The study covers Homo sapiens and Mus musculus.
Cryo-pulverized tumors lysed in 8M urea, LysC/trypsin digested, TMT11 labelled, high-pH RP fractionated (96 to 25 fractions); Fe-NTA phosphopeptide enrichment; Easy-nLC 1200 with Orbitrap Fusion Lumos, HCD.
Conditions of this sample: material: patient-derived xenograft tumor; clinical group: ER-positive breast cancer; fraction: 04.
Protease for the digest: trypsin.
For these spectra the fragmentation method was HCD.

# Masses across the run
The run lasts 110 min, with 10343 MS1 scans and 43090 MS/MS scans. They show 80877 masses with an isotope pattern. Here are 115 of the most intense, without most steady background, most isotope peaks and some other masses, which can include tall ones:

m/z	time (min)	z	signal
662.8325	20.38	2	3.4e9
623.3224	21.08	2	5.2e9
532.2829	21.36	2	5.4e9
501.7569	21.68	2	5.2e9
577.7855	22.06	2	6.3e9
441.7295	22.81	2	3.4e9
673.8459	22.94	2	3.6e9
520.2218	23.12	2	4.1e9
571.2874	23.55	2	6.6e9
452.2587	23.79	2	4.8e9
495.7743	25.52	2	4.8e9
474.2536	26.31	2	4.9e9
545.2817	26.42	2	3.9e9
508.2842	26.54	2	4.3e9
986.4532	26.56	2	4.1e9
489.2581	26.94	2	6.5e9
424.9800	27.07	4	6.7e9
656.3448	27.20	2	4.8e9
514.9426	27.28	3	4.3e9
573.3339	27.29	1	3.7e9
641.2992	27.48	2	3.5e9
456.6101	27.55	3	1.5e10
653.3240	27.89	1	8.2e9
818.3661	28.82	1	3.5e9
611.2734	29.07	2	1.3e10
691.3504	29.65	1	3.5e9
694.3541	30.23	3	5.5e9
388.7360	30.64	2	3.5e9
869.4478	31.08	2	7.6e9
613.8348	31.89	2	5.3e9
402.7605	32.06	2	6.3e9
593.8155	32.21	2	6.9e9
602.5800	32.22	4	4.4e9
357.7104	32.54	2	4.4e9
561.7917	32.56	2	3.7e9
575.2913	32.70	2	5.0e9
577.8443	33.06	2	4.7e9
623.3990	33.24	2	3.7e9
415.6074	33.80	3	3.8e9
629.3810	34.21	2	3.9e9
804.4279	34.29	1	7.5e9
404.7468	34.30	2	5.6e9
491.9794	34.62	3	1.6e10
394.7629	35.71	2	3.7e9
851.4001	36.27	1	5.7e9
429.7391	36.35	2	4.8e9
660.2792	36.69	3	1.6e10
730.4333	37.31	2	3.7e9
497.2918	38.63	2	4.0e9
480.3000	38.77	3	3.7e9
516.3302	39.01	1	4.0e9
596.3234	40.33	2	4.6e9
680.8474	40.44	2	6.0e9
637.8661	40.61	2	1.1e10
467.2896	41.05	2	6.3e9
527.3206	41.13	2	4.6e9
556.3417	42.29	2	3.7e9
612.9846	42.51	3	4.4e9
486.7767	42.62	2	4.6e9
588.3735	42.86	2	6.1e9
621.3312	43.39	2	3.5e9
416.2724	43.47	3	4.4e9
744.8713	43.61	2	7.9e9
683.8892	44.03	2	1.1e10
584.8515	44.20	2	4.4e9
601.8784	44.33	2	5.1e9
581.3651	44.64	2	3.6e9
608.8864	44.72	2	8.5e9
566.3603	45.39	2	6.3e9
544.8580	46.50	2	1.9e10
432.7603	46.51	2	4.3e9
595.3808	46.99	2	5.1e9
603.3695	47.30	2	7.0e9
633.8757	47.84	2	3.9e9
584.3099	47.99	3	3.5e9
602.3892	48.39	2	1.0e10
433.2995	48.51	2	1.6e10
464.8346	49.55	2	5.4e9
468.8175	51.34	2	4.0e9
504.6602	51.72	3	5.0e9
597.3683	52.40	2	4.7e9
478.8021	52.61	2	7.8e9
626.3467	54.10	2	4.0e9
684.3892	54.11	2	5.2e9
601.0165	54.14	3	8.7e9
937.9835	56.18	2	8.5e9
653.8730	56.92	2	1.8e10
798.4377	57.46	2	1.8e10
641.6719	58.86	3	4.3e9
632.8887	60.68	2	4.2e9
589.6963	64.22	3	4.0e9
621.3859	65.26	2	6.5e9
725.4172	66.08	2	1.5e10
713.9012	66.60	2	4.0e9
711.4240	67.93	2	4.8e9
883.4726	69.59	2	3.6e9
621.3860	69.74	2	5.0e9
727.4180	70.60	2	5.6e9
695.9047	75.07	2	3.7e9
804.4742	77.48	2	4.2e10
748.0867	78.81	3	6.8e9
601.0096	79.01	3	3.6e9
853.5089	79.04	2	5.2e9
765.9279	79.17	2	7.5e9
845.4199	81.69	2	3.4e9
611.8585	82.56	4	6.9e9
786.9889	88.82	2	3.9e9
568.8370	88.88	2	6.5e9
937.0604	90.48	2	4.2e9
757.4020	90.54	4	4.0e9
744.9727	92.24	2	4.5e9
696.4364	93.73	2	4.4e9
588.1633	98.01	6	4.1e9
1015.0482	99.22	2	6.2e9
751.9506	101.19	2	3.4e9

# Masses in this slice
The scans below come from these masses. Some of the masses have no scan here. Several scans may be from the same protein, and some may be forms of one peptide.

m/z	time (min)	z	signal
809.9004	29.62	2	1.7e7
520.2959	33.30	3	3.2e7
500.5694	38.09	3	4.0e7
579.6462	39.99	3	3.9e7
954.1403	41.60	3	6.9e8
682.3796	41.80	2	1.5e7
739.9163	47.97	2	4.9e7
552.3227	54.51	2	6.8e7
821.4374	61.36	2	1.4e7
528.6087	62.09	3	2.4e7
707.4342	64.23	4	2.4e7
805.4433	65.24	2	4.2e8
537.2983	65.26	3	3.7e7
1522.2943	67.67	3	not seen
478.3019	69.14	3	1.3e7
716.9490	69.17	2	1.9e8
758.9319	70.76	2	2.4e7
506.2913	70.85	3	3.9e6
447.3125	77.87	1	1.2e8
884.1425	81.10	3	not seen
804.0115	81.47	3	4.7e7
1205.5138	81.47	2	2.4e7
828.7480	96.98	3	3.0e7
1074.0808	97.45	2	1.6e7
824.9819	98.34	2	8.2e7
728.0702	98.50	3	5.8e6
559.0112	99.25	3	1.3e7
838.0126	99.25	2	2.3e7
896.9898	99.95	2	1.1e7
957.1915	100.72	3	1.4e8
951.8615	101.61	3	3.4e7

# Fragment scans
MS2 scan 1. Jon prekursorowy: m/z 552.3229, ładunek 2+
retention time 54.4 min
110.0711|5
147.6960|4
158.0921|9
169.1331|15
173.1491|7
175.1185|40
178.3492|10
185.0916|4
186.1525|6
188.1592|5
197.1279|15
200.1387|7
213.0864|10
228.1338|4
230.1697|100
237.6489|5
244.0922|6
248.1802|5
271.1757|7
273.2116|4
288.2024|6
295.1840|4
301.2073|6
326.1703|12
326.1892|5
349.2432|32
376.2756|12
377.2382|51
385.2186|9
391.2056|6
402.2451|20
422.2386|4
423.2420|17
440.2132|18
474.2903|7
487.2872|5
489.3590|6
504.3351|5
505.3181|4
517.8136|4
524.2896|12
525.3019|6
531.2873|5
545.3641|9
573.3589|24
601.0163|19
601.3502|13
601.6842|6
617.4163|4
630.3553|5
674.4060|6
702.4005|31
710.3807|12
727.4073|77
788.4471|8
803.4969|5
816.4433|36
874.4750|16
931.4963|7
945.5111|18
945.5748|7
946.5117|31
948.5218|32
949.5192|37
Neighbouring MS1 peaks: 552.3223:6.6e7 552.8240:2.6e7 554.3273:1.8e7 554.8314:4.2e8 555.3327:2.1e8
Proposed sequence: [TMT6plex]-FPVENIR
ID confidence: 99%
Protein: Translation factor GUF1, mitochondrial (GUF1, Q8N442, Homo sapiens)
Peaks accounted for: 158.0921: y1-NH3, 169.1331: internal-PV-CO, 175.1185: y1, 197.1279: internal-PV, 200.1387: internal-NI-CO, 228.1338: internal-NI, 230.1697: tag ion, 244.0922: internal-EN, 271.1757: y2-NH3, 288.2024: y2, 326.1703: internal-PVE, 349.2432: a1, 377.2382: b1, 385.2186: y3-NH3, 402.2451: y3, 440.2132: internal-PVEN, 474.2903: b2, 531.2873: y4, 545.3641: a3, 573.3589: b3, 630.3553: y5, 674.4060: a4, 702.4005: b4, 710.3807: y6-NH3, 727.4073: y6, 788.4471: a5, 816.4433: b5

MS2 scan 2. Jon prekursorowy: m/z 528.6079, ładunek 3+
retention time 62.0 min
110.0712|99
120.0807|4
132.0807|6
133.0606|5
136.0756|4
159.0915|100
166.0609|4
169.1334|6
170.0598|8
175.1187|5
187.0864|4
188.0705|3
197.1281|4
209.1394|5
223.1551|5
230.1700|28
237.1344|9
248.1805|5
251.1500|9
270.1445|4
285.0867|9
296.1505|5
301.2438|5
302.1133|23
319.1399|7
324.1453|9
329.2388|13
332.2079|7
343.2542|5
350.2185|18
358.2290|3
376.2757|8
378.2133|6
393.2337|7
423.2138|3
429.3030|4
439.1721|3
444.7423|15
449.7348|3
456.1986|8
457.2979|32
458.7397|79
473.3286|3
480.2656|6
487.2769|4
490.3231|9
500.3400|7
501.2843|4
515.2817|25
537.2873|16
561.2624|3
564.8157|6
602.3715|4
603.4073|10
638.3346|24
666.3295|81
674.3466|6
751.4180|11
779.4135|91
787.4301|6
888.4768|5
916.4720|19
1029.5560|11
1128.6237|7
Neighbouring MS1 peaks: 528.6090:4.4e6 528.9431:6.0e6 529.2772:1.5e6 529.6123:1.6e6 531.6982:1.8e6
Proposed sequence: [TMT6plex]-YSGELHLVHWN
ID confidence: 99%
Protein: Carbonic anhydrase 1 (Ca1, P13634, Mus musculus)
Peaks accounted for: 110.0712: imm. H, 133.0606: y1, 136.0756: imm. Y, 159.0915: imm. W, 209.1394: internal-VH-CO, 223.1551: internal-LH-CO, 230.1700: tag ion, 237.1344: internal-VH, 251.1500: internal-LH, 296.1505: internal-HW-CO, 302.1133: y2-NH3, 319.1399: y2, 324.1453: internal-HW, 350.2185: internal-HLV, 393.2337: b1, 423.2138: internal-VHW, 439.1721: y3-NH3, 449.7348: b6-H2O++, 456.1986: y3, 458.7397: b6++, 480.2656: b2, 487.2769: internal-HLVH, 515.2817: b7++, 537.2873: b3, 564.8157: b8++, 638.3346: a4, 666.3295: b4, 751.4180: a5, 779.4135: b5, 888.4768: a6, 916.4720: b6, 1029.5560: b7, 1128.6237: b8

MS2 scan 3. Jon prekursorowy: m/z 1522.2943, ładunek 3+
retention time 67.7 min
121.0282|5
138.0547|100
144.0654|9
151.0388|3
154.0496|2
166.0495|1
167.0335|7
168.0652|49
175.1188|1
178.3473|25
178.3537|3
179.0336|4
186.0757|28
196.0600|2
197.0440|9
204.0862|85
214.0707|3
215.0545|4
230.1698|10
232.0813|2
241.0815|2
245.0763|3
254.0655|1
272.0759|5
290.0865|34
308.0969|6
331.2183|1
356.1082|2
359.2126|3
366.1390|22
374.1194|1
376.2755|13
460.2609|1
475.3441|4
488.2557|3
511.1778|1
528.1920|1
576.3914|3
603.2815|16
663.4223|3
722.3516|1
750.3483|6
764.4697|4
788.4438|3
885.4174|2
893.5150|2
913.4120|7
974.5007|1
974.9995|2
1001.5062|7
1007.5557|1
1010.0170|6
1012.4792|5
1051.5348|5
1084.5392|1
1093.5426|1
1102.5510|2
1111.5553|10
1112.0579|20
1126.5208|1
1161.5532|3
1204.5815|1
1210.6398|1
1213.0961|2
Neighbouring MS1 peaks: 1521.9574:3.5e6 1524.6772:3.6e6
Proposed sequence: [TMT6plex]-EEDFYVN[Glycan:HexNAc4Hex5NeuGc3]ETSTVK[TMT6plex] isolated at M+2
ID confidence: 90%
Protein: Corticosteroid-binding globulin (Serpina6, Q06770, Mus musculus)
Peaks accounted for: 138.0547: oxonium HexNAc fragment, 144.0654: oxonium HexNAc fragment, 168.0652: oxonium HexNAc-2H2O, 186.0757: oxonium HexNAc-H2O, 204.0862: oxonium HexNAc, 230.1698: tag ion, 245.0763: internal-ED, 290.0865: oxonium NeuGc-H2O, 308.0969: oxonium NeuGc, 331.2183: a1, 359.2126: b1, 366.1390: oxonium HexHexNAc, 376.2755: y1, 460.2609: a2, 475.3441: y2, 488.2557: b2, 528.1920: oxonium Hex2HexNAc, 576.3914: y3, 603.2815: b3, 663.4223: y4, 722.3516: a4, 750.3483: b4, 764.4697: y5, 885.4174: a5, 893.5150: y6, 913.4120: b5, 1007.5557: y7, 1010.0170: Y0++, 1012.4792: b6, 1111.5553: Y1++, 1112.0579: Y1++ isotope, 1126.5208: b7, 1213.0961: Y2++

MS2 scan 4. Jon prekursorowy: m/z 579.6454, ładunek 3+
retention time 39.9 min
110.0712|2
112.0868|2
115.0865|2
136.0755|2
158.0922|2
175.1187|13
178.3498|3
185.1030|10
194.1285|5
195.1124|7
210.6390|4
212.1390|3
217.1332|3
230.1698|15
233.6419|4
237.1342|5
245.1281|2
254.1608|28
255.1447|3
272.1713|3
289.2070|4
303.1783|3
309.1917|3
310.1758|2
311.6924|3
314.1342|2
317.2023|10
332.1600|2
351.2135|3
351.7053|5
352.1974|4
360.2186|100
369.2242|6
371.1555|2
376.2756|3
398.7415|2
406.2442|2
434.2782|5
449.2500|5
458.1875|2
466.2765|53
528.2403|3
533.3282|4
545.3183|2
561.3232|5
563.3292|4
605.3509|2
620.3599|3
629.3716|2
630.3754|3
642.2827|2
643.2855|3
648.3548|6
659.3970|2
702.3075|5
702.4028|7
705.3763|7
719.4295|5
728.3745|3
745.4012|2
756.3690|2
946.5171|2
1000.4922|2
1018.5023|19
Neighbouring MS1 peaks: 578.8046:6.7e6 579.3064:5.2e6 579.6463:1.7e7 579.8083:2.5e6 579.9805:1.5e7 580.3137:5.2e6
Proposed sequence: [TMT6plex]-SPFSGPTDPRPPPR
ID confidence: 99%
Protein: Transcription factor p65 (RELA, Q04206, Homo sapiens)
Peaks accounted for: 112.0868: imm. R-NH3, 158.0922: y1-NH3, 175.1187: y1, 195.1124: internal-PP, 217.1332: internal-PF-CO, 230.1698: tag ion, 233.6419: y4++, 245.1281: internal-PF, 254.1608: y2-H2O, 255.1447: y2-NH3, 272.1713: y2, 289.2070: a1, 303.1783: y5-NH3++, 311.6924: y5++, 314.1342: internal-PTD, 317.2023: b1, 332.1600: internal-PFS, 351.2135: y3-H2O, 351.7053: y6-NH3++, 352.1974: y3-NH3, 360.2186: y6++, 369.2242: y3, 371.1555: internal-GPTD, 449.2500: y4-NH3, 466.2765: y4, 533.3282: a3, 545.3183: internal-PRPPP, 561.3232: b3, 605.3509: y5-NH3, 620.3599: a4, 648.3548: b4, 702.4028: y6-NH3, 705.3763: b5, 719.4295: y6, 1000.4922: b8-H2O, 1018.5023: b8

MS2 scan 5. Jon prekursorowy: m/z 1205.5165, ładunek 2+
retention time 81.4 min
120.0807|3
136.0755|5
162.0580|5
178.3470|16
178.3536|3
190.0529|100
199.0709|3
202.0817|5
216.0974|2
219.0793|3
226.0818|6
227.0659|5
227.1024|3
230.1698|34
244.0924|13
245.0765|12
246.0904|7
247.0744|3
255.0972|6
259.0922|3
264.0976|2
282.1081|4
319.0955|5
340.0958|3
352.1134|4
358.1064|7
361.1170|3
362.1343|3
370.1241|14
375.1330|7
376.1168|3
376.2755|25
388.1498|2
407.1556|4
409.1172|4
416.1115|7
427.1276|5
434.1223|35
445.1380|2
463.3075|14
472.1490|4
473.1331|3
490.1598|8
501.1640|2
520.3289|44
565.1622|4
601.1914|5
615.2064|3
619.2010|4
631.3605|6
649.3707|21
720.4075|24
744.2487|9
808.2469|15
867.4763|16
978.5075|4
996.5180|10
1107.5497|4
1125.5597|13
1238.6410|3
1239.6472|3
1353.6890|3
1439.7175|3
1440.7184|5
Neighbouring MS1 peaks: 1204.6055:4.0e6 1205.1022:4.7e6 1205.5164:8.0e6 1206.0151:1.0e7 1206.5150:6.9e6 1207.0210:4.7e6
Proposed sequence: [Acetyl]-M[Oxidation]EDMNEYSNIEEFAEGSK[TMT6plex]
ID confidence: 99%
Protein: Heterogeneous nuclear ribonucleoprotein D-like (HNRNPDL, O14979, Homo sapiens)
Peaks accounted for: 120.0807: imm. F, 136.0755: imm. Y, 162.0580: a1, 190.0529: b1, 202.0817: internal-SN, 216.0974: internal-NE-CO, 219.0793: internal-DM-CO, 226.0818: internal-NE-H2O, 227.0659: internal-ED-H2O, 230.1698: tag ion, 244.0924: internal-NE, 245.0765: internal-ED, 246.0904: internal-MN, 247.0744: internal-DM, 255.0972: b2-CH4SO, 259.0922: internal-EE, 319.0955: b2, 358.1064: internal-EDM-H2O, 361.1170: internal-DMN, 370.1241: b3-CH4SO, 375.1330: internal-MNE, 376.1168: internal-EDM, 376.2755: y1, 407.1556: internal-NEY, 416.1115: b3-H2O, 434.1223: b3, 463.3075: y2, 490.1598: internal-EDMN, 501.1640: b4-CH4SO, 520.3289: y3, 565.1622: b4, 615.2064: b5-CH4SO, 631.3605: y4-H2O, 649.3707: y4, 720.4075: y5, 744.2487: b6-CH4SO, 808.2469: b6, 867.4763: y6, 978.5075: y7-H2O, 996.5180: y7, 1107.5497: y8-H2O, 1125.5597: y8, 1238.6410: y9, 1239.6472: y9 isotope, 1439.7175: y11

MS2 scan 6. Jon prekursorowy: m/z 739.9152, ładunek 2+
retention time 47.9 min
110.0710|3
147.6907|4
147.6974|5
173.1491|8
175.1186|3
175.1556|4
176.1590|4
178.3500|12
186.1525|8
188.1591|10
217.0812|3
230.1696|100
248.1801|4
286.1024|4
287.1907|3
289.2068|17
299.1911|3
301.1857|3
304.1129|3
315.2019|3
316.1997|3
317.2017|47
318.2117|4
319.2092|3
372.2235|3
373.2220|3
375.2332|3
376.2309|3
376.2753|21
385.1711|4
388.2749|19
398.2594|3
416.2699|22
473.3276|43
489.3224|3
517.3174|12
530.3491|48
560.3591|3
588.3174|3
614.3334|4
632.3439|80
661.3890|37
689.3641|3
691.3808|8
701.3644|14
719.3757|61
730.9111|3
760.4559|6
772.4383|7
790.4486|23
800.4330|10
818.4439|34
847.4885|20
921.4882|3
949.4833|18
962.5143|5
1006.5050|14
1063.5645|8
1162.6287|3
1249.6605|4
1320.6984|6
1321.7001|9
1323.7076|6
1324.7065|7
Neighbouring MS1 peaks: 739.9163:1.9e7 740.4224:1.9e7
Proposed sequence: [TMT6plex]-SVTDSVMGPK[TMT6plex]
ID confidence: 99%
Protein: Apoptotic protease-activating factor 1 (APAF1, O14727, Homo sapiens)
Peaks accounted for: 217.0812: internal-TD, 230.1696: tag ion, 286.1024: internal-TDS-H2O, 289.2068: a1, 304.1129: internal-TDS, 317.2017: b1, 376.2753: y1, 388.2749: a2, 398.2594: b2-H2O, 416.2699: b2, 473.3276: y2, 489.3224: a3, 517.3174: b3, 530.3491: y3, 614.3334: b4-H2O, 632.3439: b4, 661.3890: y4, 691.3808: a5, 701.3644: b5-H2O, 719.3757: b5, 730.9111: p-H2O++, 760.4559: y5, 790.4486: a6, 800.4330: b6-H2O, 818.4439: b6, 847.4885: y6, 921.4882: a7, 949.4833: b7, 962.5143: y7, 1006.5050: b8, 1063.5645: y8, 1162.6287: y9

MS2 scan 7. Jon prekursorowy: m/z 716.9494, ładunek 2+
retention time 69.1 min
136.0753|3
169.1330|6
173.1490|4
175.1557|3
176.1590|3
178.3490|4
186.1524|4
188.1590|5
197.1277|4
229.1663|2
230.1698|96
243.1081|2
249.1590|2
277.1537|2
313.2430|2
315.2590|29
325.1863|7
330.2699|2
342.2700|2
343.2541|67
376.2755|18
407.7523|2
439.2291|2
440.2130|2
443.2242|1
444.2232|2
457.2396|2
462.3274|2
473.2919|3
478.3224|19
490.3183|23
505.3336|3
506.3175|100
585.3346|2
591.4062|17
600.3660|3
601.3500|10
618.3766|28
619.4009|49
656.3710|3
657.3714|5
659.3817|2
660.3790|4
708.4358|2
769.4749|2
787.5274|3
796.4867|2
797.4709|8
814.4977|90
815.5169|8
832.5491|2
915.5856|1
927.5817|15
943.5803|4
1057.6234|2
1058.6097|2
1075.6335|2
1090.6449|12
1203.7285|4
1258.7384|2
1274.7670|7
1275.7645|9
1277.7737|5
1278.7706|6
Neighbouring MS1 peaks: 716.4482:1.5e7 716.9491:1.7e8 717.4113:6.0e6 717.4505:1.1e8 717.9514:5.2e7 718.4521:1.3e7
Proposed sequence: [TMT6plex]-LYLPVQNK[TMT6plex]
ID confidence: 99%
Protein: Cilia- and flagella-associated protein 20 (CFAP20, Q9Y6A4, Homo sapiens)
Peaks accounted for: 136.0753: imm. Y, 169.1330: internal-PV-CO, 197.1277: internal-PV, 230.1698: tag ion, 243.1081: internal-QN, 249.1590: internal-YL-CO, 277.1537: internal-YL, 315.2590: a1, 325.1863: internal-PVQ, 343.2541: b1, 376.2755: y1, 407.7523: y5++, 439.2291: internal-PVQN, 473.2919: y2-NH3, 478.3224: a2, 490.3183: y2, 506.3175: b2, 591.4062: a3, 600.3660: y3-H2O, 601.3500: y3-NH3, 618.3766: y3, 619.4009: b3, 708.4358: p-NH3++, 787.5274: a5, 797.4709: y5-NH3, 814.4977: y5, 815.5169: b5, 915.5856: a6, 927.5817: y6, 943.5803: b6, 1057.6234: b7, 1090.6449: y7

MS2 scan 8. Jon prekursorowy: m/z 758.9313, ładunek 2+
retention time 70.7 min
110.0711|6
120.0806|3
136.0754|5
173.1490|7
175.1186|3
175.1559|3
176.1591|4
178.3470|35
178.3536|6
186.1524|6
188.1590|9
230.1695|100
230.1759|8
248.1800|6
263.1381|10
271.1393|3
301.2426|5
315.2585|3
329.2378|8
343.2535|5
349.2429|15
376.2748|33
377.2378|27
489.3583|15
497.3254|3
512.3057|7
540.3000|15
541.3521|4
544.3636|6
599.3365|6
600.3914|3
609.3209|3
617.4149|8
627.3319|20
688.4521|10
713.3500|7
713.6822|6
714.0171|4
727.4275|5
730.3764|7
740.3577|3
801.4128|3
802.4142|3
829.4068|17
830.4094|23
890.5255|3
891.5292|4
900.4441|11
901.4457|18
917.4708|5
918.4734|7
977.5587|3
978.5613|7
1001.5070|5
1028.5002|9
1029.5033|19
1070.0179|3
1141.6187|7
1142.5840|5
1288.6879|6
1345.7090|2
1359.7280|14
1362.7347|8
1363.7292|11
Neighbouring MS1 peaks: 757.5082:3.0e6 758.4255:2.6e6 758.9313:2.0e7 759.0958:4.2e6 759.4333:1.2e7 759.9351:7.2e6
Proposed sequence: [TMT6plex]-FYSMAAQIK[TMT6plex]
ID confidence: 99%
Protein: Conserved oligomeric Golgi complex subunit 1 (COG1, Q8WTW3, Homo sapiens)
Peaks accounted for: 120.0806: imm. F, 136.0754: imm. Y, 230.1695: tag ion, 271.1393: internal-AAQ, 349.2429: a1, 376.2748: y1, 377.2378: b1, 489.3583: y2, 512.3057: a2, 540.3000: b2, 599.3365: a3, 600.3914: y3-NH3, 609.3209: b3-H2O, 617.4149: y3, 627.3319: b3, 688.4521: y4, 740.3577: b4-H2O, 801.4128: a5, 829.4068: b5, 890.5255: y6, 900.4441: b6, 977.5587: y7, 1028.5002: b7

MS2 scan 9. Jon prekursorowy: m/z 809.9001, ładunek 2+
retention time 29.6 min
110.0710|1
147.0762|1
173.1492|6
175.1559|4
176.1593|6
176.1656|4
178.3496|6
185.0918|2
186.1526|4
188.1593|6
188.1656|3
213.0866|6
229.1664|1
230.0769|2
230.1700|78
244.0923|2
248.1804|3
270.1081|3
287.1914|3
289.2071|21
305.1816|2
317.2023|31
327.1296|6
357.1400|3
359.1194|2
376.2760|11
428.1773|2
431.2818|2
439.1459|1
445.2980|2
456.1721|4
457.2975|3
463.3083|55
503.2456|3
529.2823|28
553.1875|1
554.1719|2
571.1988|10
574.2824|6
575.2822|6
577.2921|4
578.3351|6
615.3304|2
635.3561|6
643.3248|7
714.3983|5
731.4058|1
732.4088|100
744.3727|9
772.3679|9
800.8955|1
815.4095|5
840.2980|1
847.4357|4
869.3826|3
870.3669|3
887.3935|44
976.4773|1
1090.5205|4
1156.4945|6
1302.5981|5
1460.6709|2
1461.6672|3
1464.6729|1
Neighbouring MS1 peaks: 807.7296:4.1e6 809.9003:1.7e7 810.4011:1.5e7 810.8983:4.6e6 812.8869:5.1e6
Proposed sequence: [TMT6plex]-SPDNEDPGDSK[TMT6plex]
ID confidence: 99%
Protein: Golgi phosphoprotein 3-like (Golph3l, Q8R088, Mus musculus)
Peaks accounted for: 185.0918: internal-PD-CO, 213.0866: internal-PD, 230.0769: internal-DN, 230.1700: tag ion, 244.0923: internal-NE, 270.1081: internal-DPG, 289.2071: a1, 317.2023: b1, 327.1296: internal-PDN, 357.1400: internal-PGDS, 359.1194: internal-DNE, 376.2760: y1, 445.2980: y2-H2O, 456.1721: internal-PDNE, 463.3083: y2, 529.2823: b3, 571.1988: internal-PDNED, 578.3351: y3, 615.3304: a4, 635.3561: y4, 643.3248: b4, 714.3983: y5-H2O, 732.4088: y5, 744.3727: a5, 772.3679: b5, 800.8955: p-H2O++, 847.4357: y6, 869.3826: b6-H2O, 870.3669: b6-NH3, 887.3935: b6, 976.4773: y7, 1090.5205: y8, 1156.4945: b9, 1302.5981: y10

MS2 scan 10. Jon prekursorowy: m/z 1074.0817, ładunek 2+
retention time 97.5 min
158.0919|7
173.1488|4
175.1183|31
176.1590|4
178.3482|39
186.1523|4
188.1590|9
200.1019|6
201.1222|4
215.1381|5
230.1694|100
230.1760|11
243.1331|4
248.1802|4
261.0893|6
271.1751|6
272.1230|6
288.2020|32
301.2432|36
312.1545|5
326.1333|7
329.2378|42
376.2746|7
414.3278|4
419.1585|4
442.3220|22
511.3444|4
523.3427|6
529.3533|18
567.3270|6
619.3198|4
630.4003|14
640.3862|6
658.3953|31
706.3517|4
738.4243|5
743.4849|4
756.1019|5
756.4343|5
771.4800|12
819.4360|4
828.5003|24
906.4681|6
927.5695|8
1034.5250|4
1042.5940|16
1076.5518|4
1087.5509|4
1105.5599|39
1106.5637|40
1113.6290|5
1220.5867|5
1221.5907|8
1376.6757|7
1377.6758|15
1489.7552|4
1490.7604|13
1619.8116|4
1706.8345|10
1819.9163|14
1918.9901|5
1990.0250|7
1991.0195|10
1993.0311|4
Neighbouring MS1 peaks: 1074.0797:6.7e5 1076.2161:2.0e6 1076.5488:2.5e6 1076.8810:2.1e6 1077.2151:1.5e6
Proposed sequence: [TMT6plex]-VLSELGVDAQSLSAMEIR
ID confidence: 99%
Protein: Isoleucine--tRNA ligase, mitochondrial (Iars2, Q8BIJ6, Mus musculus)
Peaks accounted for: 158.0919: y1-NH3, 175.1183: y1, 200.1019: internal-AQ, 201.1222: internal-LS, 215.1381: internal-EL-CO, 230.1694: tag ion, 243.1331: internal-EL, 261.0893: internal-ME, 271.1751: y2-NH3, 272.1230: internal-GVD, 288.2020: y2, 301.2432: a1, 329.2378: b1, 414.3278: a2, 419.1585: internal-SAME, 442.3220: b2, 511.3444: b3-H2O, 529.3533: b3, 619.3198: y5, 630.4003: a4, 640.3862: b4-H2O, 658.3953: b4, 706.3517: y6, 743.4849: a5, 771.4800: b5, 819.4360: y7, 828.5003: b6, 906.4681: y8, 927.5695: b7, 1034.5250: y9, 1042.5940: b8, 1087.5509: y10-H2O, 1105.5599: y10, 1106.5637: y10 isotope, 1113.6290: b9, 1220.5867: y11, 1376.6757: y13, 1489.7552: y14

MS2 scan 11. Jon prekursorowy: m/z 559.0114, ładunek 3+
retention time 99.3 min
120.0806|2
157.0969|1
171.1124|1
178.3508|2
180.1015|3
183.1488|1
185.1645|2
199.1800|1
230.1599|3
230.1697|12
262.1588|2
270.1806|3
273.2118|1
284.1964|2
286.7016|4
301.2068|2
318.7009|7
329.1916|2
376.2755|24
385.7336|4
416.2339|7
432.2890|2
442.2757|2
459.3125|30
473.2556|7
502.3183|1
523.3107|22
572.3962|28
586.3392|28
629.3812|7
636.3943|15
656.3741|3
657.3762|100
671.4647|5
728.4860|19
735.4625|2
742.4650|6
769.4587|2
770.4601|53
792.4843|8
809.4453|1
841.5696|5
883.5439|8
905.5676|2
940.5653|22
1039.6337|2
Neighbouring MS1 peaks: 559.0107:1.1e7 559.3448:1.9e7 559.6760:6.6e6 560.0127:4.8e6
Proposed sequence: [TMT6plex]-ADGLAILGVLM[Oxidation]K[TMT6plex]
ID confidence: 99%
Protein: Carbonic anhydrase 1 (Ca1, P13634, Mus musculus)
Peaks accounted for: 157.0969: internal-GV, 171.1124: internal-GL, 230.1599: y2-CH4SO++, 230.1697: tag ion, 262.1588: y2++, 270.1806: internal-LGV, 273.2118: a1, 284.1964: internal-ILG, 286.7016: y3-CH4SO++, 301.2068: b1, 318.7009: y3++, 376.2755: y1, 416.2339: b2, 459.3125: y2-CH4SO, 473.2556: b3, 523.3107: y2, 572.3962: y3-CH4SO, 586.3392: b4, 629.3812: a5, 636.3943: y3, 657.3762: b5, 671.4647: y4-CH4SO, 728.4860: y5-CH4SO, 735.4625: y4, 742.4650: a6, 770.4601: b6, 792.4843: y5, 841.5696: y6-CH4SO, 883.5439: b7, 905.5676: y6, 940.5653: b8, 1039.6337: b9

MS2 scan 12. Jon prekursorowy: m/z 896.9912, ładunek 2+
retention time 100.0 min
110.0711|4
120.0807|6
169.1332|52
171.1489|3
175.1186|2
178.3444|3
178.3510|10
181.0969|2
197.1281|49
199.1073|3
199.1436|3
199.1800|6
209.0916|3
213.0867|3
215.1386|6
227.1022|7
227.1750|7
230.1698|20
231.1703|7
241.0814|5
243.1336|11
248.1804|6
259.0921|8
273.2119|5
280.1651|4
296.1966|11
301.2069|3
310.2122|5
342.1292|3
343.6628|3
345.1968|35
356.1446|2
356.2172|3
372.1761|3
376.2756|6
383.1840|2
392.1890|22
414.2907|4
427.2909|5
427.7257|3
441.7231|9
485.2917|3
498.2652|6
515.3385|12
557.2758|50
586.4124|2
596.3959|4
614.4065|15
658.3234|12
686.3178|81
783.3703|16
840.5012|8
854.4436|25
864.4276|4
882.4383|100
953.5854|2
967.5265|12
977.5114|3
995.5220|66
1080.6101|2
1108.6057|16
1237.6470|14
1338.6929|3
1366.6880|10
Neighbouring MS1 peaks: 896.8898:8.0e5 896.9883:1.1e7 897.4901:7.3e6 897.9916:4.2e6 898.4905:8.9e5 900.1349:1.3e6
Proposed sequence: [TMT6plex]-DPDEPVLLEEPVVL
ID confidence: 99%
Protein: Aldo-keto reductase family 1 member A1 (AKR1A1, P14550, Homo sapiens)
Peaks accounted for: 169.1332: internal-PV-CO, 171.1489: internal-VV-CO, 197.1281: internal-PV, 199.1073: internal-EP-CO, 199.1436: internal-VV, 199.1800: internal-LL-CO, 209.0916: internal-EP-H2O, 213.0867: internal-PD, 215.1386: internal-LE-CO, 227.1022: internal-EP, 227.1750: internal-LL, 230.1698: tag ion, 231.1703: y2, 241.0814: internal-EE-H2O, 243.1336: internal-LE, 259.0921: internal-EE, 296.1966: internal-PVV, 310.2122: internal-PVL, 342.1292: internal-PDE, 345.1968: b1, 356.1446: internal-EEP, 356.2172: internal-LLE, 372.1761: internal-LEE, 427.2909: y4, 557.2758: b3, 658.3234: a4, 686.3178: b4, 783.3703: b5, 854.4436: a6, 864.4276: b6-H2O, 882.4383: b6, 967.5265: a7, 977.5114: b7-H2O, 995.5220: b7, 1080.6101: a8, 1108.6057: b8, 1237.6470: b9, 1338.6929: a10, 1366.6880: b10

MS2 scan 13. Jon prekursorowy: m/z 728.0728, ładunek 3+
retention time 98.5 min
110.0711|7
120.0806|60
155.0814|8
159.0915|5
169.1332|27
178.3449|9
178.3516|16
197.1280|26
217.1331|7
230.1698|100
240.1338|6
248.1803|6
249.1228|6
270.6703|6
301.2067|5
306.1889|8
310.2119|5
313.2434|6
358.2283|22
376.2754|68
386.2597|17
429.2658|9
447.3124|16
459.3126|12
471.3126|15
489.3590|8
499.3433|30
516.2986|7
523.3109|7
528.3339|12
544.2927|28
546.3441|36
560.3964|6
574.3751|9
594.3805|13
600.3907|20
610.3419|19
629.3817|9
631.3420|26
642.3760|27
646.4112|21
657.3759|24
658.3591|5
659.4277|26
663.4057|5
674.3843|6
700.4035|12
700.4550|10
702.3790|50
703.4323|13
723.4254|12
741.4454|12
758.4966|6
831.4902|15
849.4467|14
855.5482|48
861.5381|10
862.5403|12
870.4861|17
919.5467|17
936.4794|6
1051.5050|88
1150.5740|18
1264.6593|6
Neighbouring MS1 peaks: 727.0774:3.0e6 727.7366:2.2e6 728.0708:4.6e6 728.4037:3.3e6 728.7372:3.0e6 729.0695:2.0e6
Proposed sequence: [TMT6plex]-QIC[Carbamidomethyl]AFSDVLPVLSM[Oxidation]K[TMT6plex]
ID confidence: 99%
Protein: Protein AAR2 homolog (AAR2, Q9Y312, Homo sapiens)
Peaks accounted for: 120.0806: imm. F, 230.1698: tag ion, 310.2119: internal-VLP, 358.2283: b1, 376.2754: y1, 459.3126: y2-CH4SO, 471.3126: b2, 523.3109: y2, 546.3441: y3-CH4SO, 610.3419: y3, 631.3420: b3, 659.4277: y4-CH4SO, 674.3843: a4, 702.3790: b4, 723.4254: y4, 758.4966: y5-CH4SO, 849.4467: b5, 855.5482: y6-CH4SO, 919.5467: y6, 936.4794: b6, 1051.5050: b7, 1150.5740: b8

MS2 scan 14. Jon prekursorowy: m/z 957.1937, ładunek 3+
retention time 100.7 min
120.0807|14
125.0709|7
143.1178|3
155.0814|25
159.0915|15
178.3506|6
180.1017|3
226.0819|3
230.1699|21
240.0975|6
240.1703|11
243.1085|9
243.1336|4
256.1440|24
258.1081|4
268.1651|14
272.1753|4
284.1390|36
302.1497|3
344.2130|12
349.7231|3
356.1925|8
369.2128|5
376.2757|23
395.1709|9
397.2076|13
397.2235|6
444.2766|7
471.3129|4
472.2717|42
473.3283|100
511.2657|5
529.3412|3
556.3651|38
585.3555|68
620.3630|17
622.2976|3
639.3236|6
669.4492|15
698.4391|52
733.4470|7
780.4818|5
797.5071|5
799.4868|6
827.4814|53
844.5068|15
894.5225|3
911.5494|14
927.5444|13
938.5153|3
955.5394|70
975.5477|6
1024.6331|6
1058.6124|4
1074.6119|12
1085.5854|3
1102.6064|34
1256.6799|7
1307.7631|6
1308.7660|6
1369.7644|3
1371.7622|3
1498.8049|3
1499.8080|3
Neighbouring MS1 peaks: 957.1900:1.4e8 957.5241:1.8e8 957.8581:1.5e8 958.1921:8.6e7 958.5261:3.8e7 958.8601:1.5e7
Proposed sequence: [TMT6plex]-NQLIEQFPGIEPWLNQIM[Oxidation]PK[TMT6plex]
ID confidence: 50%
Could also be: [TMT6plex]-NQLLEQFPGIEPWLNQIM[Oxidation]PK[TMT6plex] (50%)
Protein: Malignant T-cell-amplified sequence 1 (MCTS1, Q9ULC4, Homo sapiens)
Peaks accounted for (top candidate): 120.0807: imm. F, 155.0814: internal-PG, 159.0915: imm. W, 230.1699: tag ion, 240.0975: internal-EQ-H2O, 243.1085: internal-NQ, 243.1336: internal-IE, 256.1440: internal-PW-CO, 258.1081: internal-EQ, 268.1651: internal-PGI, 284.1390: internal-PW, 302.1497: internal-FPG, 344.2130: b1, 356.1925: internal-LNQ, 376.2757: y1, 397.2076: internal-PGIE, 397.2235: internal-PWL, 444.2766: a2, 472.2717: b2, 473.3283: y2, 511.2657: internal-PWLN, 556.3651: y3-CH4SO, 585.3555: b3, 620.3630: y3, 639.3236: internal-PWLNQ, 669.4492: y4-CH4SO, 698.4391: b4, 733.4470: y4, 797.5071: y5-CH4SO, 799.4868: a5, 827.4814: b5, 911.5494: y6-CH4SO, 927.5444: a6, 938.5153: b6-NH3, 955.5394: b6, 975.5477: y6, 1024.6331: y7-CH4SO, 1074.6119: a7, 1085.5854: b7-NH3, 1102.6064: b7, 1256.6799: b9, 1307.7631: y9-CH4SO, 1308.7660: y9-CH4SO isotope, 1369.7644: b10, 1371.7622: y9, 1498.8049: b11, 1499.8080: b11 isotope

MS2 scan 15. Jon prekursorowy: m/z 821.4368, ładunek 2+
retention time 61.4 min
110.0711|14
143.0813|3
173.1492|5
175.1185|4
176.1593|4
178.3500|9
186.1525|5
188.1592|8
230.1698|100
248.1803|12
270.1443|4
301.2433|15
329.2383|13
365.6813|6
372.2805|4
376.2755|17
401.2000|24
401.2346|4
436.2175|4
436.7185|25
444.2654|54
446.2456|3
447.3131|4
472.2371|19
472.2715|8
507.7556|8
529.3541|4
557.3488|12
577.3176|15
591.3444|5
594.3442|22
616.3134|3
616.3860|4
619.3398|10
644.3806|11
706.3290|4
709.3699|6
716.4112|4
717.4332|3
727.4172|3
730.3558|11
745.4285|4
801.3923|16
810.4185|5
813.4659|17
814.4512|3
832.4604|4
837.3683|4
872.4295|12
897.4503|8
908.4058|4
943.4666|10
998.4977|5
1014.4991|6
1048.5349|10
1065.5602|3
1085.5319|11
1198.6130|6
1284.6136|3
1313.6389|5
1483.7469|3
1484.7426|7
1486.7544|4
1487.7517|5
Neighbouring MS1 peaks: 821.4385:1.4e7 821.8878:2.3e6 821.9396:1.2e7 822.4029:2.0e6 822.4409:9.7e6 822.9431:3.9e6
Proposed sequence: [TMT6plex]-VDLSTSTDW[Dioxidation]K[TMT6plex]
ID confidence: 90%
Protein: ADP-ribose glycohydrolase MACROD1 (MACROD1, Q9BQ69, Homo sapiens)
Peaks accounted for: 230.1698: tag ion, 301.2433: a1, 329.2383: b1, 376.2755: y1, 444.2654: b2, 529.3541: a3, 557.3488: b3, 577.3176: y2-NH3, 594.3442: y2, 616.3860: a4, 644.3806: b4, 709.3699: y3, 717.4332: a5, 727.4172: b5-H2O, 745.4285: b5, 810.4185: y4, 814.4512: b6-H2O, 832.4604: b6, 897.4503: y5, 998.4977: y6, 1048.5349: b8, 1085.5319: y7, 1198.6130: y8, 1313.6389: y9

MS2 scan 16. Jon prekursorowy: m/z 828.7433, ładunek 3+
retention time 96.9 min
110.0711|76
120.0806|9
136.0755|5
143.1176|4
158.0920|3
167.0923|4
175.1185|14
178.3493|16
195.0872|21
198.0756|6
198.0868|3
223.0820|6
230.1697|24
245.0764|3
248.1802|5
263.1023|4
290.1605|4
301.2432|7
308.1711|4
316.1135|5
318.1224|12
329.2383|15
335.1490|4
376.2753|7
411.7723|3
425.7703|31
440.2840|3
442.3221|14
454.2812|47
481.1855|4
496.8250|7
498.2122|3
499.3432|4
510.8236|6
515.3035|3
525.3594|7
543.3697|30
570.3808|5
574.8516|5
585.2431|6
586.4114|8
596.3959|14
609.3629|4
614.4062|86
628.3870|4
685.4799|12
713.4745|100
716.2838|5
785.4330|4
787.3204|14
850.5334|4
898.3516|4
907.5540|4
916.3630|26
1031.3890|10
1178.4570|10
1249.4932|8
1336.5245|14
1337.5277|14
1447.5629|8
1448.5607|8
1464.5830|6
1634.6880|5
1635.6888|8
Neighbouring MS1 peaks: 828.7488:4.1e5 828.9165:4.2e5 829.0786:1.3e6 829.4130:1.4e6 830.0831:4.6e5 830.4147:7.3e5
Proposed sequence: [TMT6plex]-VLTAVHGIQSAFDEAMSYC[Carbamidomethyl]R
ID confidence: 99%
Protein: Mediator of RNA polymerase II transcription subunit 6 (MED6, O75586, Homo sapiens)
Peaks accounted for: 110.0711: imm. H, 120.0806: imm. F, 136.0755: imm. Y, 158.0920: y1-NH3, 167.0923: internal-HG-CO, 175.1185: y1, 195.0872: internal-HG, 230.1697: tag ion, 245.0764: internal-DE, 263.1023: internal-FD, 301.2432: a1, 308.1711: internal-AVH, 316.1135: internal-DEA, 318.1224: y2-NH3, 329.2383: b1, 335.1490: y2, 425.7703: b6++, 442.3221: b2, 454.2812: b7++, 481.1855: y3-NH3, 498.2122: y3, 510.8236: b8++, 525.3594: b3-H2O, 543.3697: b3, 574.8516: b9++, 585.2431: y4, 586.4114: a4, 596.3959: b4-H2O, 609.3629: b10-H2O++, 614.4062: b4, 685.4799: a5, 713.4745: b5, 716.2838: y5, 787.3204: y6, 850.5334: b6, 898.3516: y7-H2O, 907.5540: b7, 916.3630: y7, 1031.3890: y8, 1178.4570: y9, 1249.4932: y10, 1336.5245: y11, 1337.5277: y11 isotope, 1447.5629: y12-NH3, 1448.5607: y12-NH3 isotope, 1464.5830: y12, 1634.6880: y14, 1635.6888: y14 isotope

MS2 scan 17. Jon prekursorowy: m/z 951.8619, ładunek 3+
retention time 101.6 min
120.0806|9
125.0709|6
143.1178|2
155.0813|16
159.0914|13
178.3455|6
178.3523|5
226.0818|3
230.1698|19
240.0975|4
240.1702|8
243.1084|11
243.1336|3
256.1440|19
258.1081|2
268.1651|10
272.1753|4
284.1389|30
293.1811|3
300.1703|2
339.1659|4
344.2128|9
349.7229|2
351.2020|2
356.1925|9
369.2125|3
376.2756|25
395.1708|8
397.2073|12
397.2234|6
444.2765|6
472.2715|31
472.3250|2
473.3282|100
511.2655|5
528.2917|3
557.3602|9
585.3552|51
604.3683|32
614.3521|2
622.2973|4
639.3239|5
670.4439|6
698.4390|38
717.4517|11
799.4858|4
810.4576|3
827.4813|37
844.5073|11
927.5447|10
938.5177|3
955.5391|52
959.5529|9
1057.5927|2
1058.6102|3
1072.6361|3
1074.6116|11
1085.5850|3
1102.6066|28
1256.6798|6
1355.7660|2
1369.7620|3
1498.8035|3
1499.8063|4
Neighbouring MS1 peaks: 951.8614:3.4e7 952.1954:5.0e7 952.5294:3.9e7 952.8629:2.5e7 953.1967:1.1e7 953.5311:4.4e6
Proposed sequence: [TMT6plex]-NQLIEQFPGIEPWLNQIMPK[TMT6plex]
ID confidence: 50%
Could also be: [TMT6plex]-NQLLEQFPGIEPWLNQIMPK[TMT6plex] (50%)
Protein: Malignant T-cell-amplified sequence 1 (MCTS1, Q9ULC4, Homo sapiens)
Peaks accounted for (top candidate): 120.0806: imm. F, 155.0813: internal-PG, 159.0914: imm. W, 230.1698: tag ion, 240.0975: internal-EQ-H2O, 243.1084: internal-NQ, 243.1336: internal-IE, 256.1440: internal-PW-CO, 258.1081: internal-EQ, 268.1651: internal-PGI, 272.1753: internal-WL-CO, 284.1389: internal-PW, 300.1703: internal-WL, 344.2128: b1, 356.1925: internal-LNQ, 376.2756: y1, 397.2073: internal-PGIE, 397.2234: internal-PWL, 444.2765: a2, 472.2715: b2, 473.3282: y2, 511.2655: internal-PWLN, 557.3602: a3, 585.3552: b3, 604.3683: y3, 639.3239: internal-PWLNQ, 670.4439: a4, 698.4390: b4, 717.4517: y4, 799.4858: a5, 810.4576: b5-NH3, 827.4813: b5, 927.5447: a6, 938.5177: b6-NH3, 955.5391: b6, 959.5529: y6, 1072.6361: y7, 1074.6116: a7, 1085.5850: b7-NH3, 1102.6066: b7, 1256.6798: b9, 1355.7660: y9, 1369.7620: b10, 1498.8035: b11, 1499.8063: b11 isotope

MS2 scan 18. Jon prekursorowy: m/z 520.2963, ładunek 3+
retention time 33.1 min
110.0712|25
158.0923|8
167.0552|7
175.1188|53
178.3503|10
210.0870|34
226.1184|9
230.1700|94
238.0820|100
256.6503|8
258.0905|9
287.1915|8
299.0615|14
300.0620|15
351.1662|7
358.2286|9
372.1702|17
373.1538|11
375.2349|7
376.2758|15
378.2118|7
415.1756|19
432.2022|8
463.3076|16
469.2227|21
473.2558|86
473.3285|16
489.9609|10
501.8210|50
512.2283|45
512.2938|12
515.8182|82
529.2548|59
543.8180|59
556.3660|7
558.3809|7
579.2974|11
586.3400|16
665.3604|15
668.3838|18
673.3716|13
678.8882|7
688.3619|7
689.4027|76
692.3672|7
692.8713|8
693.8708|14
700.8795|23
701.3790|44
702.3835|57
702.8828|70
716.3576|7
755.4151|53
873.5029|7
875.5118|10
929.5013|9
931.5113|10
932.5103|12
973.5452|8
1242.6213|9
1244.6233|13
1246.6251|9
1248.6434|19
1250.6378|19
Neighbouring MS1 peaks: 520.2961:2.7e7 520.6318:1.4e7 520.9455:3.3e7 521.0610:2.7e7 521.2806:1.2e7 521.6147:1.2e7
Proposed sequence: [TMT6plex]-GADLSK[TMT6plex]PPC[Carbamidomethyl]R
ID confidence: 99%
Protein: Arginyl-tRNA--protein transferase 1 (ATE1, O95260, Homo sapiens)
Peaks accounted for: 158.0923: y1-NH3, 175.1188: y1, 230.1700: tag ion, 287.1915: b1, 358.2286: b2, 415.1756: y3-NH3, 432.2022: y3, 473.2558: b3, 512.2283: y4-NH3, 515.8182: b6++, 529.2548: y4, 543.8180: y7++, 558.3809: internal-LSK[TMT6plex], 586.3400: b4, 673.3716: b5, 973.5452: y6

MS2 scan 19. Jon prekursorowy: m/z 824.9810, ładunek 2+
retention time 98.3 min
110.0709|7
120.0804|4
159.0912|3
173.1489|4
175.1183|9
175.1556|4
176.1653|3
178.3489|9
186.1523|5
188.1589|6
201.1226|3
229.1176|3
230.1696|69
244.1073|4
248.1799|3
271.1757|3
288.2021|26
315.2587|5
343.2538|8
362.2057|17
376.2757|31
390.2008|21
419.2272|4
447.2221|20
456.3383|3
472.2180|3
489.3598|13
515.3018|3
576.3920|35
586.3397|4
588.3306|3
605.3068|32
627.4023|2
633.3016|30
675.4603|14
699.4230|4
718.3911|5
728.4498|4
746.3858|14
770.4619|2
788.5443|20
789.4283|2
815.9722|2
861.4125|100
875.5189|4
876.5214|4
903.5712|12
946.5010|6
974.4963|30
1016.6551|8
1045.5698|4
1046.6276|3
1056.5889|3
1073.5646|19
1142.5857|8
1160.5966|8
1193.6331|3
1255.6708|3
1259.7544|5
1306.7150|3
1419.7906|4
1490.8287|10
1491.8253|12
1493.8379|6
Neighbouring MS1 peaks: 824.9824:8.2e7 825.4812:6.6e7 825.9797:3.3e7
Proposed sequence: [TMT6plex]-C[Carbamidomethyl]GWLDLVSLK[TMT6plex]
ID confidence: 90%
Protein: Adenylosuccinate synthetase isozyme 2 (Adss2, P46664, Mus musculus)
Peaks accounted for: 159.0912: imm. W, 201.1226: internal-SL, 229.1176: internal-LD, 230.1696: tag ion, 244.1073: internal-GW, 362.2057: a1, 376.2757: y1, 390.2008: b1, 419.2272: a2, 447.2221: b2, 472.2180: internal-GWLD, 489.3598: y2, 576.3920: y3, 605.3068: a3, 633.3016: b3, 675.4603: y4, 718.3911: a4, 746.3858: b4, 788.5443: y5, 815.9722: p-H2O++, 861.4125: b5, 903.5712: y6, 946.5010: a6, 974.4963: b6, 1016.6551: y7, 1045.5698: a7, 1073.5646: b7, 1142.5857: b8-H2O, 1160.5966: b8, 1255.6708: b9-H2O, 1259.7544: y9

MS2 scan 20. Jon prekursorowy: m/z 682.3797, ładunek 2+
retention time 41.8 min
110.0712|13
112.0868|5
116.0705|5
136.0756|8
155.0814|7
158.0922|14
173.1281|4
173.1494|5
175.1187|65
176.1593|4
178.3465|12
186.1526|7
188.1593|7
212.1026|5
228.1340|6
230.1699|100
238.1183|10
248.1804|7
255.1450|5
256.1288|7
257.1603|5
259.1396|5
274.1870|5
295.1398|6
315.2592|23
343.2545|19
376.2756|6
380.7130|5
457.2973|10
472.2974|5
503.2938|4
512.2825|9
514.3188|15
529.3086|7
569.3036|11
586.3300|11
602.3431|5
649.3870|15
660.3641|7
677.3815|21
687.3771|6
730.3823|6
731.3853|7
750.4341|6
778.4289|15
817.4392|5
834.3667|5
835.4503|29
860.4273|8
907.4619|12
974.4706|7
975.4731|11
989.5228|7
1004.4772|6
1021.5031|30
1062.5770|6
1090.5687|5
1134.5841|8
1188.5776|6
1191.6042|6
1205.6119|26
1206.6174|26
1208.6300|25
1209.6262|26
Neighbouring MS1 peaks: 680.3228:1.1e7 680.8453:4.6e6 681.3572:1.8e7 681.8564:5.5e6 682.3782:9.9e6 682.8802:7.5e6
Proposed sequence: [TMT6plex]-INGYTGPGTVR
ID confidence: 99%
Protein: Transcription factor p65 (RELA, Q04206, Homo sapiens)
Peaks accounted for: 112.0868: imm. R-NH3, 136.0756: imm. Y, 155.0814: internal-GP, 158.0922: y1-NH3, 175.1187: y1, 212.1026: internal-GPG, 230.1699: tag ion, 238.1183: internal-TGP-H2O, 256.1288: internal-TGP, 257.1603: y2-NH3, 274.1870: y2, 315.2592: a1, 343.2545: b1, 457.2973: b2, 512.2825: y5-NH3, 514.3188: b3, 529.3086: y5, 569.3036: y6-NH3, 586.3300: y6, 649.3870: a4, 677.3815: b4, 687.3771: y7, 750.4341: a5, 778.4289: b5, 817.4392: b6-H2O, 835.4503: b6, 907.4619: y9, 989.5228: b8, 1004.4772: y10-NH3, 1021.5031: y10, 1062.5770: a9, 1090.5687: b9

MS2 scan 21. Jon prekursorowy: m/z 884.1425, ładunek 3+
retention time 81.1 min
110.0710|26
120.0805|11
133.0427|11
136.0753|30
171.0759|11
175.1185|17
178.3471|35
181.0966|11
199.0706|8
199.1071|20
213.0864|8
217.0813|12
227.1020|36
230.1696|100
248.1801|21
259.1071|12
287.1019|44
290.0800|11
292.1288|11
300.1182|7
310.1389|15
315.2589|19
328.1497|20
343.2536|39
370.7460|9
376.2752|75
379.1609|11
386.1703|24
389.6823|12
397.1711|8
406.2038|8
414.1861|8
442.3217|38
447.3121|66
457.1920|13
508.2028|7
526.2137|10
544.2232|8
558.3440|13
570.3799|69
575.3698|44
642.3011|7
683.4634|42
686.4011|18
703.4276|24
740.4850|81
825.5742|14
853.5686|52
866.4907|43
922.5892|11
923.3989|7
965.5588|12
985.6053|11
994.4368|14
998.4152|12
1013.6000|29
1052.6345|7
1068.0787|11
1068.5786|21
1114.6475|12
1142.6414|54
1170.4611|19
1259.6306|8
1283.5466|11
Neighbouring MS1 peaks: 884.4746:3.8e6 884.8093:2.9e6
Proposed sequence: [TMT6plex]-IVQLGLC[Carbamidomethyl]EPETSEVYQQAK[TMT6plex]
ID confidence: 99%
Protein: Apoptotic protease-activating factor 1 (APAF1, O14727, Homo sapiens)
Peaks accounted for: 133.0427: imm. C(cam), 136.0753: imm. Y, 199.0706: internal-SE-H2O, 199.1071: internal-EP-CO, 217.0813: internal-SE, 227.1020: internal-EP, 230.1696: tag ion, 290.0800: internal-C[Carbamidomethyl]E, 292.1288: internal-YQ, 310.1389: internal-PET-H2O, 315.2589: a1, 328.1497: internal-PET, 343.2536: b1, 376.2752: y1, 442.3217: b2, 447.3121: y2, 457.1920: internal-EPET, 544.2232: internal-PETSE, 558.3440: y3-NH3, 570.3799: b3, 575.3698: y3, 683.4634: b4, 686.4011: y4-NH3, 703.4276: y4, 740.4850: b5, 825.5742: a6, 853.5686: b6, 866.4907: y5, 965.5588: y6, 985.6053: a7, 1013.6000: b7, 1114.6475: a8, 1142.6414: b8

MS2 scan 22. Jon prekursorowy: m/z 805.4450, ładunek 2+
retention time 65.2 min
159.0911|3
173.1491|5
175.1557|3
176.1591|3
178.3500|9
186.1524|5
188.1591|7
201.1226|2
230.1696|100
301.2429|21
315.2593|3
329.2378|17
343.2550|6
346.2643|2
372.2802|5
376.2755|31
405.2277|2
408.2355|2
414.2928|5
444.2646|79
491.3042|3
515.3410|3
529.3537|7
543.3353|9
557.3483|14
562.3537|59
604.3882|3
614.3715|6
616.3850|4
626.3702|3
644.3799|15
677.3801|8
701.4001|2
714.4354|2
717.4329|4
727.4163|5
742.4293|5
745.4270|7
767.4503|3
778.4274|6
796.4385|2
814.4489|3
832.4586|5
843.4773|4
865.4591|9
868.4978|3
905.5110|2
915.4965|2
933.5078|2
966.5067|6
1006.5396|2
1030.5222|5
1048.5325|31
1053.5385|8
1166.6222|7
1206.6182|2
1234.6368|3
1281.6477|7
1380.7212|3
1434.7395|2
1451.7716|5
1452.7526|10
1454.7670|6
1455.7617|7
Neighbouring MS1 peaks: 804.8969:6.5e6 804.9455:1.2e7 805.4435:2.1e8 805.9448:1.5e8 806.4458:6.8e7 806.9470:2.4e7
Against scan 15, this peptide measures about 31.98 Da lighter. Recurring here: scan 15's b1, b2, b3, b4, b5, b6, b8 and y1. Shifted by that mass: that scan's y2 to 562.3537, y3 to 677.3801, y4 to 778.4274, y5 to 865.4591, y6 to 966.5067.
Proposed sequence: [TMT6plex]-VDLSTSTDWK[TMT6plex]
ID confidence: 99%
Protein: ADP-ribose glycohydrolase MACROD1 (MACROD1, Q9BQ69, Homo sapiens)
Peaks accounted for: 159.0911: imm. W, 201.1226: internal-LS, 230.1696: tag ion, 301.2429: a1, 329.2378: b1, 376.2755: y1, 444.2646: b2, 529.3537: a3, 557.3483: b3, 562.3537: y2, 616.3850: a4, 626.3702: b4-H2O, 644.3799: b4, 677.3801: y3, 717.4329: a5, 727.4163: b5-H2O, 745.4270: b5, 778.4274: y4, 796.4385: p-H2O++, 814.4489: b6-H2O, 832.4586: b6, 865.4591: y5, 905.5110: a7, 915.4965: b7-H2O, 933.5078: b7, 966.5067: y6, 1030.5222: b8-H2O, 1048.5325: b8, 1053.5385: y7, 1166.6222: y8, 1281.6477: y9
Likely also present: [TMT6plex]-LAEAQTYLDK[TMT6plex]/2 at m/z 805.46, with 414.2928: b2, 491.3042: y2, 543.3353: b3, 604.3882: y3, 614.3715: b4, 742.4293: b5, 767.4503: y4, 843.4773: b6, 868.4978: y5, 1006.5396: b7

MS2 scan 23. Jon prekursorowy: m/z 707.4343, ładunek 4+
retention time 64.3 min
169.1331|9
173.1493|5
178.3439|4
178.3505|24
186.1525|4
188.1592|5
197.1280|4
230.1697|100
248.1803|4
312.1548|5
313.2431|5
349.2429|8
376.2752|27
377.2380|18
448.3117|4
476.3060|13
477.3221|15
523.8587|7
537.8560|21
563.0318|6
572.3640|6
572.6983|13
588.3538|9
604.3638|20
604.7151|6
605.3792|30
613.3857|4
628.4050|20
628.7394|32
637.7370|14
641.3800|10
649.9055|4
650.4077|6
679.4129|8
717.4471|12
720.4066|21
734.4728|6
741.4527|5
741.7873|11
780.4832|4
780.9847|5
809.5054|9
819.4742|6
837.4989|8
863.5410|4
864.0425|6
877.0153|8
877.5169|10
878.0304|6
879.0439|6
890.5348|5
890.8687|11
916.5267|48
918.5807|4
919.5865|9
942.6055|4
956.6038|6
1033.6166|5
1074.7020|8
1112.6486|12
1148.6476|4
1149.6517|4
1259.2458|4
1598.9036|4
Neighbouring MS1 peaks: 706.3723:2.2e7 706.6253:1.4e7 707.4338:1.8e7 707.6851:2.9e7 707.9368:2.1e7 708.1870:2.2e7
Proposed sequence: [TMT6plex]-FVQLK[TMT6plex]PGEK[TMT6plex]PVPVDQTK[TMT6plex]
ID confidence: 99%
Protein: Mediator of RNA polymerase II transcription subunit 6 (MED6, O75586, Homo sapiens)
Peaks accounted for: 169.1331: internal-PV-CO, 197.1280: internal-PV, 230.1697: tag ion, 312.1548: internal-PVD, 349.2429: a1, 376.2752: y1, 377.2380: b1, 448.3117: a2, 476.3060: b2, 477.3221: y2, 537.8560: b5++, 572.3640: b9+++, 588.3538: y3-NH3, 604.3638: b3, 604.7151: b10+++, 605.3792: y3, 637.7370: b11+++, 641.3800: internal-K[TMT6plex]PGE, 679.4129: b8++, 717.4471: b4, 720.4066: y4, 741.4527: b14+++, 741.7873: y14+++, 819.4742: y5, 837.4989: internal-PGEK[TMT6plex]PV, 877.0153: y12++, 877.5169: y12++ isotope, 916.5267: y6, 1074.7020: b5, 1112.6486: y8

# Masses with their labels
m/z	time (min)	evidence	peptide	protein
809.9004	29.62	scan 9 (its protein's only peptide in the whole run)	[TMT6plex]-SPDNEDPGDSK[TMT6plex]	Golph3l (rests on one peptide)
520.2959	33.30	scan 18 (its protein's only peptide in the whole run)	[TMT6plex]-GADLSK[TMT6plex]PPC[Carbamidomethyl]R	ATE1 (rests on one peptide)
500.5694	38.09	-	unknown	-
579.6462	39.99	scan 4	[TMT6plex]-SPFSGPTDPRPPPR	RELA
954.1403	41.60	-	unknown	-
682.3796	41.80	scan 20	[TMT6plex]-INGYTGPGTVR	RELA
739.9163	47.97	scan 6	[TMT6plex]-SVTDSVMGPK[TMT6plex]	APAF1
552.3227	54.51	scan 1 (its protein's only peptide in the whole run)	[TMT6plex]-FPVENIR	GUF1 (rests on one peptide)
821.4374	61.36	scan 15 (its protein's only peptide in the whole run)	[TMT6plex]-VDLSTSTDW[Dioxidation]K[TMT6plex]	MACROD1 (rests on one peptide)
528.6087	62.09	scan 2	[TMT6plex]-YSGELHLVHWN	Ca1
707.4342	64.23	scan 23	[TMT6plex]-FVQLK[TMT6plex]PGEK[TMT6plex]PVPVDQTK[TMT6plex]	MED6
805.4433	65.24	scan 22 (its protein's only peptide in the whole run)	[TMT6plex]-VDLSTSTDWK[TMT6plex]	MACROD1 (rests on one peptide)
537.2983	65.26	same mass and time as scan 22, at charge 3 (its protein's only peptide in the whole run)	[TMT6plex]-VDLSTSTDWK[TMT6plex]	MACROD1 (rests on one peptide)
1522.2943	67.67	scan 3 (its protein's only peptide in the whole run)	[TMT6plex]-EEDFYVN[Glycan:HexNAc4Hex5NeuGc3]ETSTVK[TMT6plex] isolated at M+2	Serpina6 (rests on one peptide)
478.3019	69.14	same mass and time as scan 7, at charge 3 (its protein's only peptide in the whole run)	[TMT6plex]-LYLPVQNK[TMT6plex]	CFAP20 (rests on one peptide)
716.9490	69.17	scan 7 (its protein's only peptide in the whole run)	[TMT6plex]-LYLPVQNK[TMT6plex]	CFAP20 (rests on one peptide)
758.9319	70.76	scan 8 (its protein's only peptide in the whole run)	[TMT6plex]-FYSMAAQIK[TMT6plex]	COG1 (rests on one peptide)
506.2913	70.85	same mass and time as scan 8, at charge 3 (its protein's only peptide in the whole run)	[TMT6plex]-FYSMAAQIK[TMT6plex]	COG1 (rests on one peptide)
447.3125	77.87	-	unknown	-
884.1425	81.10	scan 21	[TMT6plex]-IVQLGLC[Carbamidomethyl]EPETSEVYQQAK[TMT6plex]	APAF1
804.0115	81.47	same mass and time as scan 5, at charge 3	[Acetyl]-M[Oxidation]EDMNEYSNIEEFAEGSK[TMT6plex]	HNRNPDL
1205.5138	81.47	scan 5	[Acetyl]-M[Oxidation]EDMNEYSNIEEFAEGSK[TMT6plex]	HNRNPDL
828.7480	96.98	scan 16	[TMT6plex]-VLTAVHGIQSAFDEAMSYC[Carbamidomethyl]R	MED6
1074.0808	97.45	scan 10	[TMT6plex]-VLSELGVDAQSLSAMEIR	Iars2
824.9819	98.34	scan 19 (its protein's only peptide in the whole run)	[TMT6plex]-C[Carbamidomethyl]GWLDLVSLK[TMT6plex]	Adss2 (rests on one peptide)
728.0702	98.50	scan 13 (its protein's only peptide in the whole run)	[TMT6plex]-QIC[Carbamidomethyl]AFSDVLPVLSM[Oxidation]K[TMT6plex]	AAR2 (rests on one peptide)
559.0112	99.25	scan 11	[TMT6plex]-ADGLAILGVLM[Oxidation]K[TMT6plex]	Ca1
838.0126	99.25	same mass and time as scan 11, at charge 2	[TMT6plex]-ADGLAILGVLM[Oxidation]K[TMT6plex]	Ca1
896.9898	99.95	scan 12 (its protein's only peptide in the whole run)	[TMT6plex]-DPDEPVLLEEPVVL	AKR1A1 (rests on one peptide)
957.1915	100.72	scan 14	[TMT6plex]-NQLIEQFPGIEPWLNQIM[Oxidation]PK[TMT6plex] (I or L uncertain)	MCTS1
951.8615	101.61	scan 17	[TMT6plex]-NQLIEQFPGIEPWLNQIMPK[TMT6plex] (I or L uncertain)	MCTS1

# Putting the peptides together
- Scans 2 and 11: 2 peptides of Carbonic anhydrase 1 (Ca1, P13634, Mus musculus). These scans cover residues 115-125 and 139-150 of its 261 residues.
- Scans 4 and 20: 2 peptides of Transcription factor p65 (RELA, Q04206, Homo sapiens). These scans cover residues 63-73 and 316-329 of its 551 residues.
- Scans 6 and 21: 2 peptides of Apoptotic protease-activating factor 1 (APAF1, O14727, Homo sapiens). These scans cover residues 268-277 and 563-581 of its 1248 residues.
- Scans 16 and 23: 2 peptides of Mediator of RNA polymerase II transcription subunit 6 (MED6, O75586, Homo sapiens). These scans cover residues 119-138 and 192-208 of its 246 residues.